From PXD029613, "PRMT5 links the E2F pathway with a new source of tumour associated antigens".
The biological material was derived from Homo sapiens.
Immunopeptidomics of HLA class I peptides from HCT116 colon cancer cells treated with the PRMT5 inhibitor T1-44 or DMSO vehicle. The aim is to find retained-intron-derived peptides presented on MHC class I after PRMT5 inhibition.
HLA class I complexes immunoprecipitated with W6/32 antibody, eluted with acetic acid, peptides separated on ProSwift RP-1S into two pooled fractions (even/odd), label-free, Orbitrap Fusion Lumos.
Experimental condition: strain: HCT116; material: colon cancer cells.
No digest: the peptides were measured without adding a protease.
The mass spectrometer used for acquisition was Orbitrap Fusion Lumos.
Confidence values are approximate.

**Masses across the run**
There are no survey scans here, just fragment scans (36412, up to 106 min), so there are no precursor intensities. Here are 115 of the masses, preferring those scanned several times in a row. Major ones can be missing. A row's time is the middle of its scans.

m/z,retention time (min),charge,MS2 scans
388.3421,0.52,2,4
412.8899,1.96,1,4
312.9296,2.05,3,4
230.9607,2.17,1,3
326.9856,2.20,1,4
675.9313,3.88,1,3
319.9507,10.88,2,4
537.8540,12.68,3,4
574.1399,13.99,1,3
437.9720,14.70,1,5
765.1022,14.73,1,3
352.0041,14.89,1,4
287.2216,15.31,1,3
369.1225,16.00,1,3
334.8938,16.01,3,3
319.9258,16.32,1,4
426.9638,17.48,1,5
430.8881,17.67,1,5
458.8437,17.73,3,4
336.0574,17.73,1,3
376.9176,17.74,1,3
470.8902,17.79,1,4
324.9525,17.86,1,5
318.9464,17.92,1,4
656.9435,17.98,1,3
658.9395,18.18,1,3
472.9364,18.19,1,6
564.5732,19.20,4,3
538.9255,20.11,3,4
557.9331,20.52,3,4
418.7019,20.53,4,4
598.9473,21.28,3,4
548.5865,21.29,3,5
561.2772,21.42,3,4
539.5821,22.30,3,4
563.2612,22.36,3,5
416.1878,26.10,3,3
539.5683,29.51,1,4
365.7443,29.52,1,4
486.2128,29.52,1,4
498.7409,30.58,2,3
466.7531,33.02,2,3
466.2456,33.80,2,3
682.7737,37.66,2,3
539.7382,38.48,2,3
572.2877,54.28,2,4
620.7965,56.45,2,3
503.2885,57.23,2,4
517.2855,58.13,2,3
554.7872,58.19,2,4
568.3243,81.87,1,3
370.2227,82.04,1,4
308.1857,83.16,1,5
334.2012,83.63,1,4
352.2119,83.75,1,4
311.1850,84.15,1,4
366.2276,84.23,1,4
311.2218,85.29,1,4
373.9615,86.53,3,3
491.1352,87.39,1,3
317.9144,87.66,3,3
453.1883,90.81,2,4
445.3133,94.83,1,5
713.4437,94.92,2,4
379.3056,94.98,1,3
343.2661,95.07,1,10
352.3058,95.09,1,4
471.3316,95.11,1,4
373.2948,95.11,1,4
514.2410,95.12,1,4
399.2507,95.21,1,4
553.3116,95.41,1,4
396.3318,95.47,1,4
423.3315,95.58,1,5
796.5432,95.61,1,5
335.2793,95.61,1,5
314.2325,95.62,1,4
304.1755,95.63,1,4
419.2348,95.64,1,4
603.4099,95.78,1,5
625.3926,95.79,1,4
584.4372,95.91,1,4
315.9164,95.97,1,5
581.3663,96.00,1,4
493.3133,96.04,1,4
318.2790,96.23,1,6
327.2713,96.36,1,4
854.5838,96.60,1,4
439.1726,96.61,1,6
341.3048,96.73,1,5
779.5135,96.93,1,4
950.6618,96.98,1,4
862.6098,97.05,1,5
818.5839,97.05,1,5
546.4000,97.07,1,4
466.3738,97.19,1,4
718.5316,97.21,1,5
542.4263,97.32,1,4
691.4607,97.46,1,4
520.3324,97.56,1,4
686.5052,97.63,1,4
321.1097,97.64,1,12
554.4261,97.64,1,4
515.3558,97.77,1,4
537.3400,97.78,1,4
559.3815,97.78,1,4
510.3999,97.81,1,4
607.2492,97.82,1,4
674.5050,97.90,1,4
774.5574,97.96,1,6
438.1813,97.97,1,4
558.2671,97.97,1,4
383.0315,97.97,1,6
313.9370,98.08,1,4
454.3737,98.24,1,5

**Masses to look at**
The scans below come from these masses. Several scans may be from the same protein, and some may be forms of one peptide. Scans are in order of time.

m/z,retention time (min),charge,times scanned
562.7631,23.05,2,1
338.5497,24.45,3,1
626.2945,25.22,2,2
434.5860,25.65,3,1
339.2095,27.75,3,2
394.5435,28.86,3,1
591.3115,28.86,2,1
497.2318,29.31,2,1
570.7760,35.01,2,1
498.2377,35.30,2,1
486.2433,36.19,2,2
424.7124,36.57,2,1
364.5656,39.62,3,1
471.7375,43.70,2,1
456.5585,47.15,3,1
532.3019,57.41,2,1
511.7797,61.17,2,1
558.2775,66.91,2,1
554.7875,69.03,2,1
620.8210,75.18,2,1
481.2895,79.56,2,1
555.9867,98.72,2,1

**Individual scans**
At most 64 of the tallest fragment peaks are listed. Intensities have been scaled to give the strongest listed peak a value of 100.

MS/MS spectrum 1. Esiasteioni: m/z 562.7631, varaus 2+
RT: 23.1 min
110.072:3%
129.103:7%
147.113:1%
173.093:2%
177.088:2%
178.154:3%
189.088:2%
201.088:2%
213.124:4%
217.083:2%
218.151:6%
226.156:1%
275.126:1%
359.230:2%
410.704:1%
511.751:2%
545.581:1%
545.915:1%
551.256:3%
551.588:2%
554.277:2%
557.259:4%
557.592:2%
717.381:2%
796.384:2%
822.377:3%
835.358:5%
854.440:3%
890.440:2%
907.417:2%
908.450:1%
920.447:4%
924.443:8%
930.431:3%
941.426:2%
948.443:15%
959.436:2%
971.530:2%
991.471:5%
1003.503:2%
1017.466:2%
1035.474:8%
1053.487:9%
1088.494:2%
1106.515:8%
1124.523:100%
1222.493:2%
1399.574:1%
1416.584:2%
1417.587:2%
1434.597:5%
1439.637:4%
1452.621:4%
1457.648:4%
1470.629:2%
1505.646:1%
Candidates: unknown

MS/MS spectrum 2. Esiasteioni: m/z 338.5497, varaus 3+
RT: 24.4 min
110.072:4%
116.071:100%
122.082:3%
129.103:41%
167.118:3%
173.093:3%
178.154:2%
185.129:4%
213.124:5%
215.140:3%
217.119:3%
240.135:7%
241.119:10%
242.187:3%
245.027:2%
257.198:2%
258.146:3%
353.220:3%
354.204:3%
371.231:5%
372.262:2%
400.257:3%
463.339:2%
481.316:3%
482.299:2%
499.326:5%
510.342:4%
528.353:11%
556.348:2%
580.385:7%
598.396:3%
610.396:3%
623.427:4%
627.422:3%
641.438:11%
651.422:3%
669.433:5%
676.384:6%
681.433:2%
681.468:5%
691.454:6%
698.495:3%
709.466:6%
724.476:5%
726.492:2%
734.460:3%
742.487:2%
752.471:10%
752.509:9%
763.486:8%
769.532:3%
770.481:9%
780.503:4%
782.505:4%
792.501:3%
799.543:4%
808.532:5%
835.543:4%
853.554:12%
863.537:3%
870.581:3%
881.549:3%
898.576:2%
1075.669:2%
Candidates:
  KEIKKVATP | confident, 99%
Source protein: Histone H1.0 (H1-0, P07305)
Fragment matches: {"y1": 116.071, "b2-17": 241.119, "b2-18": 240.135, "b6-17": 709.466, "b3": 371.231, "b4": 499.326, "b7-17": 780.503, "internal KVAT": 400.257, "b3-17": 354.204, "b5-17": 610.396, "a6": 698.495, "b2": 258.146, "b8-17": 881.549, "a8": 870.581, "b5": 627.422, "internal IK": 242.187, "b4-18": 481.316, "y2": 217.119, "b3-18": 353.220, "internal AT": 173.093, "internal KK": 257.198, "b8": 898.576, "b4-17": 482.299, "b6": 726.492}

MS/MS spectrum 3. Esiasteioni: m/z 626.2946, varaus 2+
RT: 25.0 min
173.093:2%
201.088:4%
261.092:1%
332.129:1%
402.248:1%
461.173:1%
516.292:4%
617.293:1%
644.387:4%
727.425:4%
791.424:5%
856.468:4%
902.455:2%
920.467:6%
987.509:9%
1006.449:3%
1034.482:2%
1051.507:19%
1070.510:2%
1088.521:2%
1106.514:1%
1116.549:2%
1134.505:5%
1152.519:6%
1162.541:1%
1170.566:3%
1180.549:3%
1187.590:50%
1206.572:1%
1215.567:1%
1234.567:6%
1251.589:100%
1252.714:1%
Candidates:
  AEMEM(ox)KNRQV | confident, 99%
Source protein: Crooked neck-like protein 1 (CRNKL1, Q9BZJ0)
Fragment matches: {"precursor": 1251.589, "y8": 1051.507, "y8-64": 987.509, "y7": 920.467, "y6": 791.424, "b9": 1134.505, "b2": 201.088, "y4": 516.292, "y5": 644.387, "y6-64": 727.425, "y7-64": 856.468, "y9": 1180.549, "b8": 1006.449, "a2": 173.093, "y9-64": 1116.549, "y8-17": 1034.482, "b9-64": 1070.510, "y7-18": 902.455, "precursor-18^2": 617.293, "a9": 1106.514, "b4": 461.173, "b3": 332.129, "y9-18": 1162.541, "y3": 402.248}

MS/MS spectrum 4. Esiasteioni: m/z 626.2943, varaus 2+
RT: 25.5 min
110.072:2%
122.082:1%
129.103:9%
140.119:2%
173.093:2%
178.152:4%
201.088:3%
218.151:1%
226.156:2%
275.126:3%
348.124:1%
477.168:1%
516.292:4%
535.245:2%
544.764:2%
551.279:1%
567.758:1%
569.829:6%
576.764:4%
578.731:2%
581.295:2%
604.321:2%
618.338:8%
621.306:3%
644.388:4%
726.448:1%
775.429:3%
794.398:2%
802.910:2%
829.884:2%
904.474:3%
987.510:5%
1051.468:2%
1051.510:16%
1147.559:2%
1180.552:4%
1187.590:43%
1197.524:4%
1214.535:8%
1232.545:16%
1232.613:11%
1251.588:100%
Same precursor as scan 3. A modification may sit on another residue here, which would move the fragments between the two sites. Recurring here: scan 3's b2, y4, y5, y8 and y9.
Candidates:
  AEM(ox)EMKNRQV | fairly confident, 90%
Source protein: Crooked neck-like protein 1 (CRNKL1, Q9BZJ0)
Fragment matches: {"precursor": 1251.588, "y8": 1051.510, "y8-64": 987.510, "y5": 644.388, "y9": 1180.552, "y4": 516.292, "y6": 775.429, "y7": 904.474, "b2": 201.088, "a2": 173.093, "b9^2": 567.758, "b4": 477.168, "b3": 348.124}

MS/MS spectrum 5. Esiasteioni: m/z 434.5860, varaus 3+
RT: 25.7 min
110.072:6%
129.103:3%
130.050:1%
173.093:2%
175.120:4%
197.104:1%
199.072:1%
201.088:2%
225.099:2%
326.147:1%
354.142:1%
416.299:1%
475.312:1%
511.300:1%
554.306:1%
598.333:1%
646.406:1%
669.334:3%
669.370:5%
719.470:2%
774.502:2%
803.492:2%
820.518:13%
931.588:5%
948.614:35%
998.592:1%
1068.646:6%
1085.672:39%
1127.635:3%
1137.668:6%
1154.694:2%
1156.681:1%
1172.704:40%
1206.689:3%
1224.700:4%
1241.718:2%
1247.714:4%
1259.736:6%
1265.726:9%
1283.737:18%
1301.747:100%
Candidates:
  (ac)-SSHKTFRIKR | confident, 99%
Source protein: Large ribosomal subunit protein eL39 (RPL39, P62891)
Fragment matches: {"precursor": 1301.747, "y9": 1172.704, "y8": 1085.672, "y7": 948.614, "y6": 820.518, "y8-17": 1068.646, "imm(H)": 110.072, "y7-17": 931.588, "y1": 175.120, "b9": 1127.635, "y9-18": 1154.694, "internal SH": 225.099, "y5": 719.470, "y6-17": 803.492, "a3": 326.147, "y3": 416.299, "b2-18": 199.072, "b3": 354.142, "internal SH-28": 197.104, "b1": 130.050}

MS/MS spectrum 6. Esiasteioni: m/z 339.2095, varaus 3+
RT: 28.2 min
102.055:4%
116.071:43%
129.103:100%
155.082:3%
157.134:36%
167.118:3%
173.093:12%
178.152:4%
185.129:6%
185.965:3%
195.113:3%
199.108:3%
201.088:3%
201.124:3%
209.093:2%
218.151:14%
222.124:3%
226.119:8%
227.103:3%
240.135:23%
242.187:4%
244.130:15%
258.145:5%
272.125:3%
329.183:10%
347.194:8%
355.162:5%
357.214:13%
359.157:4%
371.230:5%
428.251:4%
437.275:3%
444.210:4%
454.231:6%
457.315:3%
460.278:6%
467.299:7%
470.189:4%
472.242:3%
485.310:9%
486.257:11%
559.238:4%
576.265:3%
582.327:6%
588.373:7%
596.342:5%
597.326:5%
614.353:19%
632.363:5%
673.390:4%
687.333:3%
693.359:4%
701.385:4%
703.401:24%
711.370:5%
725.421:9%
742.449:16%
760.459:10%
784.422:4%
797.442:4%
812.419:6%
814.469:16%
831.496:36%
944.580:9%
Candidates:
  ALKDKIEKA | fairly confident, 85%
  AIKDKIEKA | doubtful, 15%
Leucine and isoleucine cannot be told apart here.
Source protein: Endoplasmin (HSP90B1, P14625) (or a close relative)
Fragment matches, taking the likeliest candidate: {"y7": 831.496, "a2": 157.134, "y6": 703.401, "y7-17": 814.469, "y2": 218.151, "internal LKD": 357.214, "internal DKIE": 486.257, "y3-18": 329.183, "y8": 944.580, "internal LKDK": 485.310, "y3": 347.194, "y5": 588.373, "y4": 460.278, "b2": 185.129, "internal KIE": 371.230, "imm(E)": 102.055, "b4": 428.251, "b2-18": 167.118, "y2-17": 201.124}

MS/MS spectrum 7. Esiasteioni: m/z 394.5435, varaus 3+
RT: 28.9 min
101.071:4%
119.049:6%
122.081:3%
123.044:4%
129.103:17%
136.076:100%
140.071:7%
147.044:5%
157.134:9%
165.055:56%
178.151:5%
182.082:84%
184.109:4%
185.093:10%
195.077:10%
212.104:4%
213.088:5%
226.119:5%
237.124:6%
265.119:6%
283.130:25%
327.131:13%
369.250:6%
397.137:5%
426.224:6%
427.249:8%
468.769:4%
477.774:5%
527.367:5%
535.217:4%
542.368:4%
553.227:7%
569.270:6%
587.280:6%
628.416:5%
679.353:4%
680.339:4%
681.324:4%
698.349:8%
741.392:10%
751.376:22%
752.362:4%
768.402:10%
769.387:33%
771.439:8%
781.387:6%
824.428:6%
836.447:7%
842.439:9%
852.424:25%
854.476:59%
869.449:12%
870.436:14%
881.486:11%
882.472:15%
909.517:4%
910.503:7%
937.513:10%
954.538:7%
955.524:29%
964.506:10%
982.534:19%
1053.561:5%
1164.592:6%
Candidates:
  QTDNKKAITY | fairly confident, 90%
Source protein: Tetratricopeptide repeat protein 19, mitochondrial (TTC19, Q6DKK2)
Fragment matches: {"imm(Y)": 136.076, "y1": 182.082, "b7-17": 769.387, "y2": 283.130, "b9-18": 982.534, "b8-17": 882.472, "b3-18": 327.131, "b8-18": 881.486, "b7-18": 768.402, "b6-17": 698.349, "b5-18": 569.270, "y2-18": 265.119, "b5": 587.280, "b2-17": 213.088, "y9": 1053.561, "a1": 101.071, "b2-18": 212.104}

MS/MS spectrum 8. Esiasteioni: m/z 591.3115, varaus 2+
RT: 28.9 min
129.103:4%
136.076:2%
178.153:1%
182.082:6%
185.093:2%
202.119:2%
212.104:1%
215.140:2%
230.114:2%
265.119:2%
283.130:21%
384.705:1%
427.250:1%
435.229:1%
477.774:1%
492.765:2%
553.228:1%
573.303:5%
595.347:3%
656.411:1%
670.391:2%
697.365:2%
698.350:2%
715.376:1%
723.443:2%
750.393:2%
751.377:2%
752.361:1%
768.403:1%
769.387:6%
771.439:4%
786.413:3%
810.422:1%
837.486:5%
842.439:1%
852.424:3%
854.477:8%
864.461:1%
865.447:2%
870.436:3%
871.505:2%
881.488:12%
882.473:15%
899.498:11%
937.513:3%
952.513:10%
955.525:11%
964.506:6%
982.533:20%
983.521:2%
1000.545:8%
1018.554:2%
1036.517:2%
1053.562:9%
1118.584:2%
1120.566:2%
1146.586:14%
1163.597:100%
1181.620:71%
The same neutral mass as scan 7, at another charge and at about the same time. The peaks in common include that scan's y1, y2 and y9.
Candidates:
  QTDNKKAITY | confident, 99%
Source protein: Tetratricopeptide repeat protein 19, mitochondrial (TTC19, Q6DKK2)
Fragment matches: {"precursor": 1181.620, "y2": 283.130, "b9-18": 982.533, "b8-17": 882.473, "b8-18": 881.488, "b8": 899.498, "y8": 952.513, "y9": 1053.562, "b9": 1000.545, "y1": 182.082, "b7-17": 769.387, "y7": 837.486, "y5": 595.347, "b7": 786.413, "b9-17": 983.521, "a8": 871.505, "y6": 723.443, "b6-17": 698.350, "b2": 230.114, "y2-18": 265.119, "b6-18": 697.365, "imm(Y)": 136.076, "a2": 202.119, "b6": 715.376, "b7-18^2": 384.705, "b2-18": 212.104, "b7-18": 768.403}

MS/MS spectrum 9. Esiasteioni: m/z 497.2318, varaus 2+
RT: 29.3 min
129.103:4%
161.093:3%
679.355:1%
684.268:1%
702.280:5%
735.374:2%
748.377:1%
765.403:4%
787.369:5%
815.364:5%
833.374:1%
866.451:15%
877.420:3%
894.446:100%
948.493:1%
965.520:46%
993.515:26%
Candidates:
  EEEM(ox)KGIAA | fairly confident, 90%
Source protein: Acid ceramidase (ASAH1, Q13510)
Fragment matches: {"b6-18": 702.280, "b7-18": 815.364, "y2": 161.093, "y7": 735.374, "b7": 833.374}

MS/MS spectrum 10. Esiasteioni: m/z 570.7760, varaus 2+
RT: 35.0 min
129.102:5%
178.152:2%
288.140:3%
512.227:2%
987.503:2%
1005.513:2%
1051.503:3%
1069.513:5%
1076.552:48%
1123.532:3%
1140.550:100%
Candidates: not identified

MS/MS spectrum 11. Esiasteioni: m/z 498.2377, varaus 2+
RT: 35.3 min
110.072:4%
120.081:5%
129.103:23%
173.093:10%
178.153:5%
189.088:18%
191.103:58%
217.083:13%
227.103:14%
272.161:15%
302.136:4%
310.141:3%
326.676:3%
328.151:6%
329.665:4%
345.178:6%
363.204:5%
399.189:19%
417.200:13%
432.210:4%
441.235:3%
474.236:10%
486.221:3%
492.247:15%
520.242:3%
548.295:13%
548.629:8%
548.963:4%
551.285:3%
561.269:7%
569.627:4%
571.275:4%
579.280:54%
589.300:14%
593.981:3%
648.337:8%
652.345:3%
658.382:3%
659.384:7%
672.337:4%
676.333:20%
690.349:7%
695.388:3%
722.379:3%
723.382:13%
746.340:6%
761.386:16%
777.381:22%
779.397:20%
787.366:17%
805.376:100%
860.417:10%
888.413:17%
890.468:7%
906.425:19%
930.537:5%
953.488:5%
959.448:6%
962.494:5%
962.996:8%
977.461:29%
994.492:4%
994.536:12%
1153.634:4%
Candidates:
  SEKFSPETA | confident, 99%
Source protein: Suppressor of tumorigenicity 7 protein-like (ST7L, Q8TDW4)
Fragment matches: {"b7": 805.376, "y2": 191.103, "b5": 579.280, "a7": 777.381, "y7": 779.397, "b6": 676.333, "b8": 906.425, "y4-18": 399.189, "a2": 189.088, "b7-18": 787.366, "b8-18": 888.413, "y7-18": 761.386, "b4": 492.247, "internal PE": 227.103, "b2": 217.083, "y4": 417.200, "b4-18": 474.236, "y2-18": 173.093, "a6": 648.337, "b5-18": 561.269, "b3-17": 328.151, "b3": 345.178, "imm(F)": 120.081, "internal KFS": 363.204, "b6-18^2": 329.665, "y3-18": 302.136, "y5-18": 486.221, "a5": 551.285}

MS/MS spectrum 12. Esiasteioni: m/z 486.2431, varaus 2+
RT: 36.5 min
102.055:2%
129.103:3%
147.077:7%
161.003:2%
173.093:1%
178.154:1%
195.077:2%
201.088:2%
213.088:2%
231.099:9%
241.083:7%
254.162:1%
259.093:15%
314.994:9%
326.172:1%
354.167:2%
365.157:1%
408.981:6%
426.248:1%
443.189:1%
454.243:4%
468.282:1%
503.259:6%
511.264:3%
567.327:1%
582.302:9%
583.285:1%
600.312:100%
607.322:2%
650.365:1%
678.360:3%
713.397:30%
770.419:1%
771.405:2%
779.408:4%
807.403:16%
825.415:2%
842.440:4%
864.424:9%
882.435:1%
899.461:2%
Candidates:
  EELPRAEGA | confident, 99%
Source protein: Period circadian protein homolog 1 (PER1, O15534)
Fragment matches: {"y6": 600.312, "y7": 713.397, "b7-18": 807.403, "b2": 259.093, "b8-18": 864.424, "y6-18": 582.302, "a2": 231.099, "y2": 147.077, "b2-18": 241.083, "y5": 503.259, "y8": 842.440, "internal PRAE": 454.243, "internal PRAEG": 511.264, "b6-18": 678.360, "b7": 825.415, "b5-18": 607.322, "a1": 102.055, "b3-18": 354.167, "internal AE": 201.088, "b8": 882.435, "internal AE-28": 173.093, "internal PR": 254.162, "y6-17": 583.285}

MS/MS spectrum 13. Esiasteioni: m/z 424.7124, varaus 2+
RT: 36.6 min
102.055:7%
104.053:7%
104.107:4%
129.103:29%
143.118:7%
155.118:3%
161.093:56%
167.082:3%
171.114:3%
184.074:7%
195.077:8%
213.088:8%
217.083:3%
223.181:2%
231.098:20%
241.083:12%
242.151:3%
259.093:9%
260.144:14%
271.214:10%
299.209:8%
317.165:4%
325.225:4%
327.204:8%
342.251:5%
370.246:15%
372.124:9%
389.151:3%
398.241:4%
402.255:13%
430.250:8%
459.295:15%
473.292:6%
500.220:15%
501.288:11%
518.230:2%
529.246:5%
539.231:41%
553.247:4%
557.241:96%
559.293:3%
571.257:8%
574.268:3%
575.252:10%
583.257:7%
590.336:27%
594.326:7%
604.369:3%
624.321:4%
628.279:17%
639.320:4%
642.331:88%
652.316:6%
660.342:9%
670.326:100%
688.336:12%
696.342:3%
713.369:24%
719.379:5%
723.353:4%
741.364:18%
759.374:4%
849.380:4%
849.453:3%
Against scan 9, this peptide measures about 145.04 Da lighter. Recurring here: scan 9's y2. Shifted by that mass: scan 9's b7 to 688.336 (b6 here), y7 to 590.336 (y6 here).
Candidates:
  EEMKGIAA | confident, 99%
Source protein: Acid ceramidase (ASAH1, Q13510)
Fragment matches: {"b6-18": 670.326, "b5-18": 557.241, "y2": 161.093, "y6": 590.336, "a2": 231.098, "b7-18": 741.364, "internal KGIA": 370.246, "y5": 459.295, "b4-18": 500.220, "internal MK": 260.144, "b2-18": 241.083, "b6": 688.336, "b5": 575.252, "b2": 259.093, "a6": 660.342, "b3-18": 372.124, "internal KGI": 299.209, "internal MKGI": 430.250, "a1": 102.055, "imm(M)": 104.053, "internal GI-28": 143.118, "y7": 719.379, "internal MKG": 317.165, "b7": 759.374, "internal GIA": 242.151, "internal GI": 171.114, "b4": 518.230}

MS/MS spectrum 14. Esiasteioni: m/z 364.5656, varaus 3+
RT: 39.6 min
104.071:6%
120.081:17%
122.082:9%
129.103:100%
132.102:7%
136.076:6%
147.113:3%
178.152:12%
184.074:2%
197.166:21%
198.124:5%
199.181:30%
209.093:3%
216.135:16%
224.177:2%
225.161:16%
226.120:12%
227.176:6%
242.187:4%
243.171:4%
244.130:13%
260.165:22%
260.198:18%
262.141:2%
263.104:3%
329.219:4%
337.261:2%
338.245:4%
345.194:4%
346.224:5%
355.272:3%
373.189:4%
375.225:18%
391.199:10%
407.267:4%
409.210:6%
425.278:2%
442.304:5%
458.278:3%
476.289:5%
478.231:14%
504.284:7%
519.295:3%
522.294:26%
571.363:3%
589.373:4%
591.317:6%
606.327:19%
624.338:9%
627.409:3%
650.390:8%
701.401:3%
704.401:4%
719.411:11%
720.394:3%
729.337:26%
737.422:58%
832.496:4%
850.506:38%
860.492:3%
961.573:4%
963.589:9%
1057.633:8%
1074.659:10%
Candidates:
  KLISKFDKL | confident, 99%
Source protein: AT-rich interactive domain-containing protein 1A (ARID1A, O14497)
Fragment matches: {"y6": 737.422, "y7": 850.506, "y4": 522.294, "y2": 260.198, "y3": 375.225, "imm(F)": 120.081, "b2-17": 225.161, "internal SKFD": 478.231, "y6-18": 719.411, "internal KFD": 391.199, "y8": 963.589, "y5": 650.390, "y4-18": 504.284, "y1": 132.102, "internal ISKF": 476.289, "b4": 442.304, "b3-17": 338.245, "internal ISK": 329.219, "b7": 832.496, "b2": 242.187, "y2-17": 243.171, "y6-17": 720.394, "b3": 355.272, "internal KFDK": 519.295, "b4-17": 425.278, "b3-18": 337.261, "b2-18": 224.177}

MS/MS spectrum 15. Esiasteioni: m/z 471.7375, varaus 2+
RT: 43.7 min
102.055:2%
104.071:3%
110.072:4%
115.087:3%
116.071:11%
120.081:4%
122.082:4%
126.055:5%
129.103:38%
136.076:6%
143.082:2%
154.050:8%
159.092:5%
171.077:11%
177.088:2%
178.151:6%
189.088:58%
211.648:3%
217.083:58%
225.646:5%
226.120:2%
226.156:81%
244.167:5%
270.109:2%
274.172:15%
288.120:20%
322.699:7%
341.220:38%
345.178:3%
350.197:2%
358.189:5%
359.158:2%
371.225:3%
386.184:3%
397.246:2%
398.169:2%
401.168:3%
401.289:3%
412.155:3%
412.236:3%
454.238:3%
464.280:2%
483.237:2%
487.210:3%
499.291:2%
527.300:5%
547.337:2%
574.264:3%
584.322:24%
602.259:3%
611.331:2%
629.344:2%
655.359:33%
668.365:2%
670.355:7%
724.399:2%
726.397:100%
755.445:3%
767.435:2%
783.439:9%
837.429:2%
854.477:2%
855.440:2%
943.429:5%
Candidates:
  SEAAGWPKP | confident, 99%
Source protein: Haloacid dehalogenase-like hydrolase domain-containing protein 3 (HDHD3, Q9BSH5)
Fragment matches: {"y7": 726.397, "y2-18": 226.156, "a2": 189.088, "b2": 217.083, "y3": 341.220, "y6": 655.359, "y5": 584.322, "b3": 288.120, "y1": 116.071, "imm(W)": 159.092, "y4": 527.300, "y2": 244.167, "a6": 574.264, "internal AA-28": 115.087, "internal AAGW": 386.184, "b6": 602.259, "internal WPK": 412.236, "imm(E)": 102.055, "y8": 855.440, "b3-18": 270.109, "b4": 359.158, "y8-18": 837.429, "internal AA": 143.082, "b5-18": 398.169}

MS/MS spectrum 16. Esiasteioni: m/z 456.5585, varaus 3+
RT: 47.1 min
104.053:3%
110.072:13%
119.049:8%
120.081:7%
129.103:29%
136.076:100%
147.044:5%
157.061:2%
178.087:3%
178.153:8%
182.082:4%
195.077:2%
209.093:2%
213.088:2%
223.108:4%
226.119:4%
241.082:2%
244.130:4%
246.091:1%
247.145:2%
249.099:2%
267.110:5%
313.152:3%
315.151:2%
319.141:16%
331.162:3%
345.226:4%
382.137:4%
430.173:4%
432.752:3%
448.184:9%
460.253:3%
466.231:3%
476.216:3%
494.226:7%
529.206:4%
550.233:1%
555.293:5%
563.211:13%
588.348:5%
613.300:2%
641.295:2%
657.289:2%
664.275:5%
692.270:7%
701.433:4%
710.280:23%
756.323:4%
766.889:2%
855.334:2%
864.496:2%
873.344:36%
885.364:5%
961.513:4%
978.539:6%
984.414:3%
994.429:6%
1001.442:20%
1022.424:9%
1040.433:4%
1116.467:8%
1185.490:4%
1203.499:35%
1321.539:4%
Candidates:
  EEMNYIKDVRA | confident, 99%
Source protein: Myocardial zonula adherens protein (MYZAP, P0CAP1)
Fragment matches: {"imm(Y)": 136.076, "y8": 978.539, "y5": 588.348, "y9^2": 555.293, "y3": 345.226, "y8-17": 961.513, "y6": 701.433, "y7^2": 432.752, "y4": 460.253, "imm(M)": 104.053, "y7": 864.496, "b2-18": 241.082}
Likely co-fragmented peptide: YSDKYFDEHY, 3+, precursor 456.19. Ions: y1 182.082, y2 319.141, y3 448.184, b4 494.226, y4 563.211, b5 657.289, y5 710.280, y6 873.344, y7 1001.442, y8 1116.467, b9 1185.490, y9 1203.499

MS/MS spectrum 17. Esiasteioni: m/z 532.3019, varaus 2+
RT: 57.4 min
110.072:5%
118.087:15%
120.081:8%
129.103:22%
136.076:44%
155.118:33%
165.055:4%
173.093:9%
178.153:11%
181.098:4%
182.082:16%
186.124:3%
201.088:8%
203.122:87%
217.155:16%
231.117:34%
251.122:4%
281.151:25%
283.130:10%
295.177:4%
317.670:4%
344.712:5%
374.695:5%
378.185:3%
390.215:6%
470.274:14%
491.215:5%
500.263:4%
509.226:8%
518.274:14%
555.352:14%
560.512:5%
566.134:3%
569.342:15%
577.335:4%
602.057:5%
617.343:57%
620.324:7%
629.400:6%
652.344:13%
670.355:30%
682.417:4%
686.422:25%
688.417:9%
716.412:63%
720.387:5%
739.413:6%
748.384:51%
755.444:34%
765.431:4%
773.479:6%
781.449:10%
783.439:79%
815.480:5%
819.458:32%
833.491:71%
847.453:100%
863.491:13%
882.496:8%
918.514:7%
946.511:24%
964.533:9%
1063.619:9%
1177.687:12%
Candidates:
  VMFGGKQVVV | confident, 99%
Source protein: S-adenosylhomocysteine hydrolase-like protein 1 (AHCYL1, O43865)
Fragment matches: {"b8": 847.453, "a2": 203.122, "y8": 833.491, "b7": 748.384, "b2": 231.117, "a8": 819.458, "y7": 686.422, "y2": 217.155, "y1": 118.087, "y5-17": 555.352, "y9": 964.533, "imm(F)": 120.081, "b6": 620.324, "internal FGGK": 390.215, "y6": 629.400, "b7^2": 374.695, "a7": 720.387, "b3": 378.185, "internal GK": 186.124}

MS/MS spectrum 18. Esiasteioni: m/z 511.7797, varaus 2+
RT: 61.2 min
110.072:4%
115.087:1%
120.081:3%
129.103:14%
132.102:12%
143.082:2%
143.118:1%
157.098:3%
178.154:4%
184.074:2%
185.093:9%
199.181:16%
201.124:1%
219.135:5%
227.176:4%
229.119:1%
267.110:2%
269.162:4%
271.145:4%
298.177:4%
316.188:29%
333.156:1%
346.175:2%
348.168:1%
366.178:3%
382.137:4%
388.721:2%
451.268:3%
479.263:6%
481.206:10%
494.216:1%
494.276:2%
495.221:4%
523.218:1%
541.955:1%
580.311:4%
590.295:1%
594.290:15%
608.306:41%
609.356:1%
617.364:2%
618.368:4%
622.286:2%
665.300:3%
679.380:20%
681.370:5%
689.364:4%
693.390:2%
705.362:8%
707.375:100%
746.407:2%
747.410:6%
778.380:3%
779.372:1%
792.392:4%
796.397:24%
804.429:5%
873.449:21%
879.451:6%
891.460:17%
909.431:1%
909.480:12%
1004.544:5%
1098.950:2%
Candidates:
  ILDHEVPSL | confident, 99%
Source protein: Fanconi anemia core complex-associated protein 20 (FAAP20, Q6NZ36)
Fragment matches: {"b6": 707.375, "b5": 608.306, "y3": 316.188, "b8-18": 873.449, "a6": 679.380, "b8": 891.460, "a2": 199.181, "y1": 132.102, "y8": 909.480, "internal DHEV": 481.206, "internal PS": 185.093, "b4": 479.263, "b7": 804.429, "y2": 219.135, "internal DHE": 382.137, "internal LDHE": 495.221, "b6-18": 689.364, "a5": 580.311, "imm(H)": 110.072, "y3-18": 298.177, "b2": 227.176, "internal LDH": 366.178, "internal PS-28": 157.098, "y7-18": 778.380, "a4": 451.268, "internal HE": 267.110, "y2-18": 201.124, "internal LD": 229.119, "b5-18": 590.295}

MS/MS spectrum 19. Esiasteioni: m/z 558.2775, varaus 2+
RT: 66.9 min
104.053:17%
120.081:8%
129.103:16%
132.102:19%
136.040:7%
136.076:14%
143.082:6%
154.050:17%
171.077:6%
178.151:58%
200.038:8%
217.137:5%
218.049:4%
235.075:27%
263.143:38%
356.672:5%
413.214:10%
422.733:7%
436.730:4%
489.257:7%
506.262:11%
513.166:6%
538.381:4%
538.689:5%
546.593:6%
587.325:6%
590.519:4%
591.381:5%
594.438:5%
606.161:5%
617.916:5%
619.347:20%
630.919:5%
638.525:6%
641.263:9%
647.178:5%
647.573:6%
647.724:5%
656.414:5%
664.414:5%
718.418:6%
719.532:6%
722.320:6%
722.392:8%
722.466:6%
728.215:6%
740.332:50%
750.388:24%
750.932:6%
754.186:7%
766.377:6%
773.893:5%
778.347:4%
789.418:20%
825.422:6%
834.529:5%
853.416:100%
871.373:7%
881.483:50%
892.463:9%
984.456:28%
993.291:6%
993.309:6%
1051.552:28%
Candidates:
  SM(ox)YDKVLML | confident, 99%
Source protein: General transcription factor 3C polypeptide 5 (GTF3C5, Q9Y5Q8)
Fragment matches: {"b7": 853.416, "y7": 881.483, "b6": 740.332, "y2": 263.143, "b8": 984.456, "b2": 235.075, "b7-64": 789.418, "y1": 132.102, "imm(M)": 104.053, "imm(Y)": 136.076, "internal YDKV": 506.262, "b5": 641.263, "y6": 718.418, "b2-64": 171.077, "a7": 825.422, "b4": 513.166, "b6-18": 722.320}

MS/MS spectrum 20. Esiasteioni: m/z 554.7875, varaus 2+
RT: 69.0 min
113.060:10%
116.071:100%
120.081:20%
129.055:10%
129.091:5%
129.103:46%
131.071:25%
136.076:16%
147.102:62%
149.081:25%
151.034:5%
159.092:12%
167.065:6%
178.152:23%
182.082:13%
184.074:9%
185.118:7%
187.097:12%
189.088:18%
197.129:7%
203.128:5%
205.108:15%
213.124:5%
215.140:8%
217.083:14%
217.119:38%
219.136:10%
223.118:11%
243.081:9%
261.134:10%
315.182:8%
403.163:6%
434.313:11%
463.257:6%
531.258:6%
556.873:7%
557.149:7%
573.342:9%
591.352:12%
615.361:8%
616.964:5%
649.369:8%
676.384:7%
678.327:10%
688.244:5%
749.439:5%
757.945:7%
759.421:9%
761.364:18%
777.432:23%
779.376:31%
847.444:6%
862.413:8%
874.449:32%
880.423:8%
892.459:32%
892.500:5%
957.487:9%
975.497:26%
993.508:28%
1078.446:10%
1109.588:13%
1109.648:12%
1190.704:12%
Candidates:
  SEWKFTITP | confident, 99%
Source protein: F-actin-capping protein subunit alpha-1 (CAPZA1, P52907) (or a close relative)
Fragment matches: {"y1": 116.071, "y2": 217.119, "b7-18": 874.449, "b7": 892.459, "b6": 779.376, "b8": 993.508, "b8-18": 975.497, "imm(F)": 120.081, "b6-18": 761.364, "a2": 189.088, "b2": 217.083, "imm(W)": 159.092, "b5": 678.327, "internal TI": 215.140, "internal WK": 315.182, "internal TI-18": 197.129, "internal FTIT": 463.257, "b4": 531.258, "b3": 403.163, "y7": 892.500}

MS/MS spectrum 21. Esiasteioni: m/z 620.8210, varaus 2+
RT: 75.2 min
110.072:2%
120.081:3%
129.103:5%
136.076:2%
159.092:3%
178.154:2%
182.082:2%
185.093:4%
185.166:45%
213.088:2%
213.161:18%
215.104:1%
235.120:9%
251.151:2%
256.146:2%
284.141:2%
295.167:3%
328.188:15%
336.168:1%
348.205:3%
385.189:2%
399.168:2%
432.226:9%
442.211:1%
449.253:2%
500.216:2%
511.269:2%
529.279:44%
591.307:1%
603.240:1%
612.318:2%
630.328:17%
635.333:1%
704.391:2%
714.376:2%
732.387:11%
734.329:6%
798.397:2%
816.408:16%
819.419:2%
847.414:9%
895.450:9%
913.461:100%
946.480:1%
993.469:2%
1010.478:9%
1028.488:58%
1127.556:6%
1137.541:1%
Candidates:
  LVDPWTPHLY | confident, 99%
Source protein: Condensin complex subunit 1 (NCAPD2, Q15021)
Fragment matches: {"y7": 913.461, "y8": 1028.488, "a2": 185.166, "y4": 529.279, "b2": 213.161, "y5": 630.328, "y6": 816.408, "b3": 328.188, "internal PWTPHL": 732.387, "y8-18": 1010.478, "internal PH": 235.120, "y7-18": 895.450, "y3": 432.226, "y9": 1127.556, "internal DP-28": 185.093, "internal PHL": 348.205, "imm(W)": 159.092, "y2": 295.167, "internal DPWT": 500.216, "internal PW": 284.141, "imm(H)": 110.072, "internal DP": 213.088, "internal PWT": 385.189, "y4-18": 511.269, "imm(Y)": 136.076, "y6-18": 798.397, "internal DPW": 399.168, "internal HL": 251.151, "y1": 182.082, "internal TPHL": 449.253, "internal PW-28": 256.146, "b8": 946.480, "internal VD": 215.104, "internal TPH": 336.168}

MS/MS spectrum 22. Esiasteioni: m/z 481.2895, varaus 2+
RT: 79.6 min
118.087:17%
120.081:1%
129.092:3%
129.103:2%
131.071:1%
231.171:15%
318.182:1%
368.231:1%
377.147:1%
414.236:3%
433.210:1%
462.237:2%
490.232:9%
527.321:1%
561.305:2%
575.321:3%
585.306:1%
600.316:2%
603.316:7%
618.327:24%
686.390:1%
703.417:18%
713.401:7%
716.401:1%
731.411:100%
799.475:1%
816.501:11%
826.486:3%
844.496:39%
Candidates:
  KLGDFGLLV | fairly confident, 85%
  GVKEFGLLV | doubtful, 10%
More than one sequence is compatible with the scan.
Source protein: Membrane-associated tyrosine- and threonine-specific cdc2-inhibitory kinase (PKMYT1, Q99640)
Fragment matches, taking the likeliest candidate: {"b7": 731.411, "b8": 844.496, "b6": 618.327, "a7": 703.417, "y1": 118.087, "y2": 231.171, "a8": 816.501, "b7-18": 713.401, "b8-18": 826.486, "b4": 414.236, "b5": 561.305, "b6-18": 600.316, "internal GDFG": 377.147, "internal FGL": 318.182, "imm(F)": 120.081, "internal LGDF": 433.210}

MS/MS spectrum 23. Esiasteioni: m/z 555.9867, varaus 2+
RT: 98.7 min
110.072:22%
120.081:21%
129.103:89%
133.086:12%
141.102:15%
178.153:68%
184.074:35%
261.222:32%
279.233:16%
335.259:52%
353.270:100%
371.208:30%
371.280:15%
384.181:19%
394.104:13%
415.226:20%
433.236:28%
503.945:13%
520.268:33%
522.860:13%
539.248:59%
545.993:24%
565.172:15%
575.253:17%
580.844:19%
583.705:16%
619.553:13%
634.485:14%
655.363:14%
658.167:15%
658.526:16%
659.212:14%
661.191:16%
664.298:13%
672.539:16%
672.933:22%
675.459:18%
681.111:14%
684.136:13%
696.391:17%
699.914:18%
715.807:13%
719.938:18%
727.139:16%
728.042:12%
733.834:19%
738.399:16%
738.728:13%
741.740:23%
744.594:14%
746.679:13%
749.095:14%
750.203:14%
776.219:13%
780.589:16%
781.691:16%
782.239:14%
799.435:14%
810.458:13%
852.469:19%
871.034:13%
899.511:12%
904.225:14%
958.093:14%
Candidates: no reliable match

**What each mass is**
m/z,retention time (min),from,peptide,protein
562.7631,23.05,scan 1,unknown,-
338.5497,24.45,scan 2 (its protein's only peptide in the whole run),KEIKKVATP,H1-0 (rests on one peptide)
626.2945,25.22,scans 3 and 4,AEMEM(ox)KNRQV,CRNKL1
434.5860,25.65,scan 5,(ac)-SSHKTFRIKR,RPL39
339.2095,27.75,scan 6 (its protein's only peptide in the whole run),ALKDKIEKA,HSP90B1 (or a close relative) (rests on one peptide)
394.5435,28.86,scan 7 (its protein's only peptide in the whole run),QTDNKKAITY,TTC19 (rests on one peptide)
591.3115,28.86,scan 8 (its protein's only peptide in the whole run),QTDNKKAITY,TTC19 (rests on one peptide)
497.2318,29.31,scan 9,EEEM(ox)KGIAA,ASAH1
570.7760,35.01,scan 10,unknown,-
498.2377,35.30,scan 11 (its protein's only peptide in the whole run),SEKFSPETA,ST7L (rests on one peptide)
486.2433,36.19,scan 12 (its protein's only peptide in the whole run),EELPRAEGA,PER1 (rests on one peptide)
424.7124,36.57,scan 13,EEMKGIAA,ASAH1
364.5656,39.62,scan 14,KLISKFDKL,ARID1A
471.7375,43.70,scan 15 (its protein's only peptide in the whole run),SEAAGWPKP,HDHD3 (rests on one peptide)
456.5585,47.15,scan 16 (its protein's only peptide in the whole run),EEMNYIKDVRA,MYZAP (rests on one peptide)
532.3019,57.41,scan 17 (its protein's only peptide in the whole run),VMFGGKQVVV,AHCYL1 (rests on one peptide)
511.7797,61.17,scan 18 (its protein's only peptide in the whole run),ILDHEVPSL,FAAP20 (rests on one peptide)
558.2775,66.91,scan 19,SM(ox)YDKVLML,GTF3C5
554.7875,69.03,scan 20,SEWKFTITP,CAPZA1 (or a close relative)
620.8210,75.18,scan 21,LVDPWTPHLY,NCAPD2
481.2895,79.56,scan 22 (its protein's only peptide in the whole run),KLGDFGLLV,PKMYT1 (rests on one peptide)
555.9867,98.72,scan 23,unknown,-

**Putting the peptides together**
- Scans 9 and 13: 2 peptides of Acid ceramidase (ASAH1, Q13510). These scans cover residues 113-121 of its 395 residues.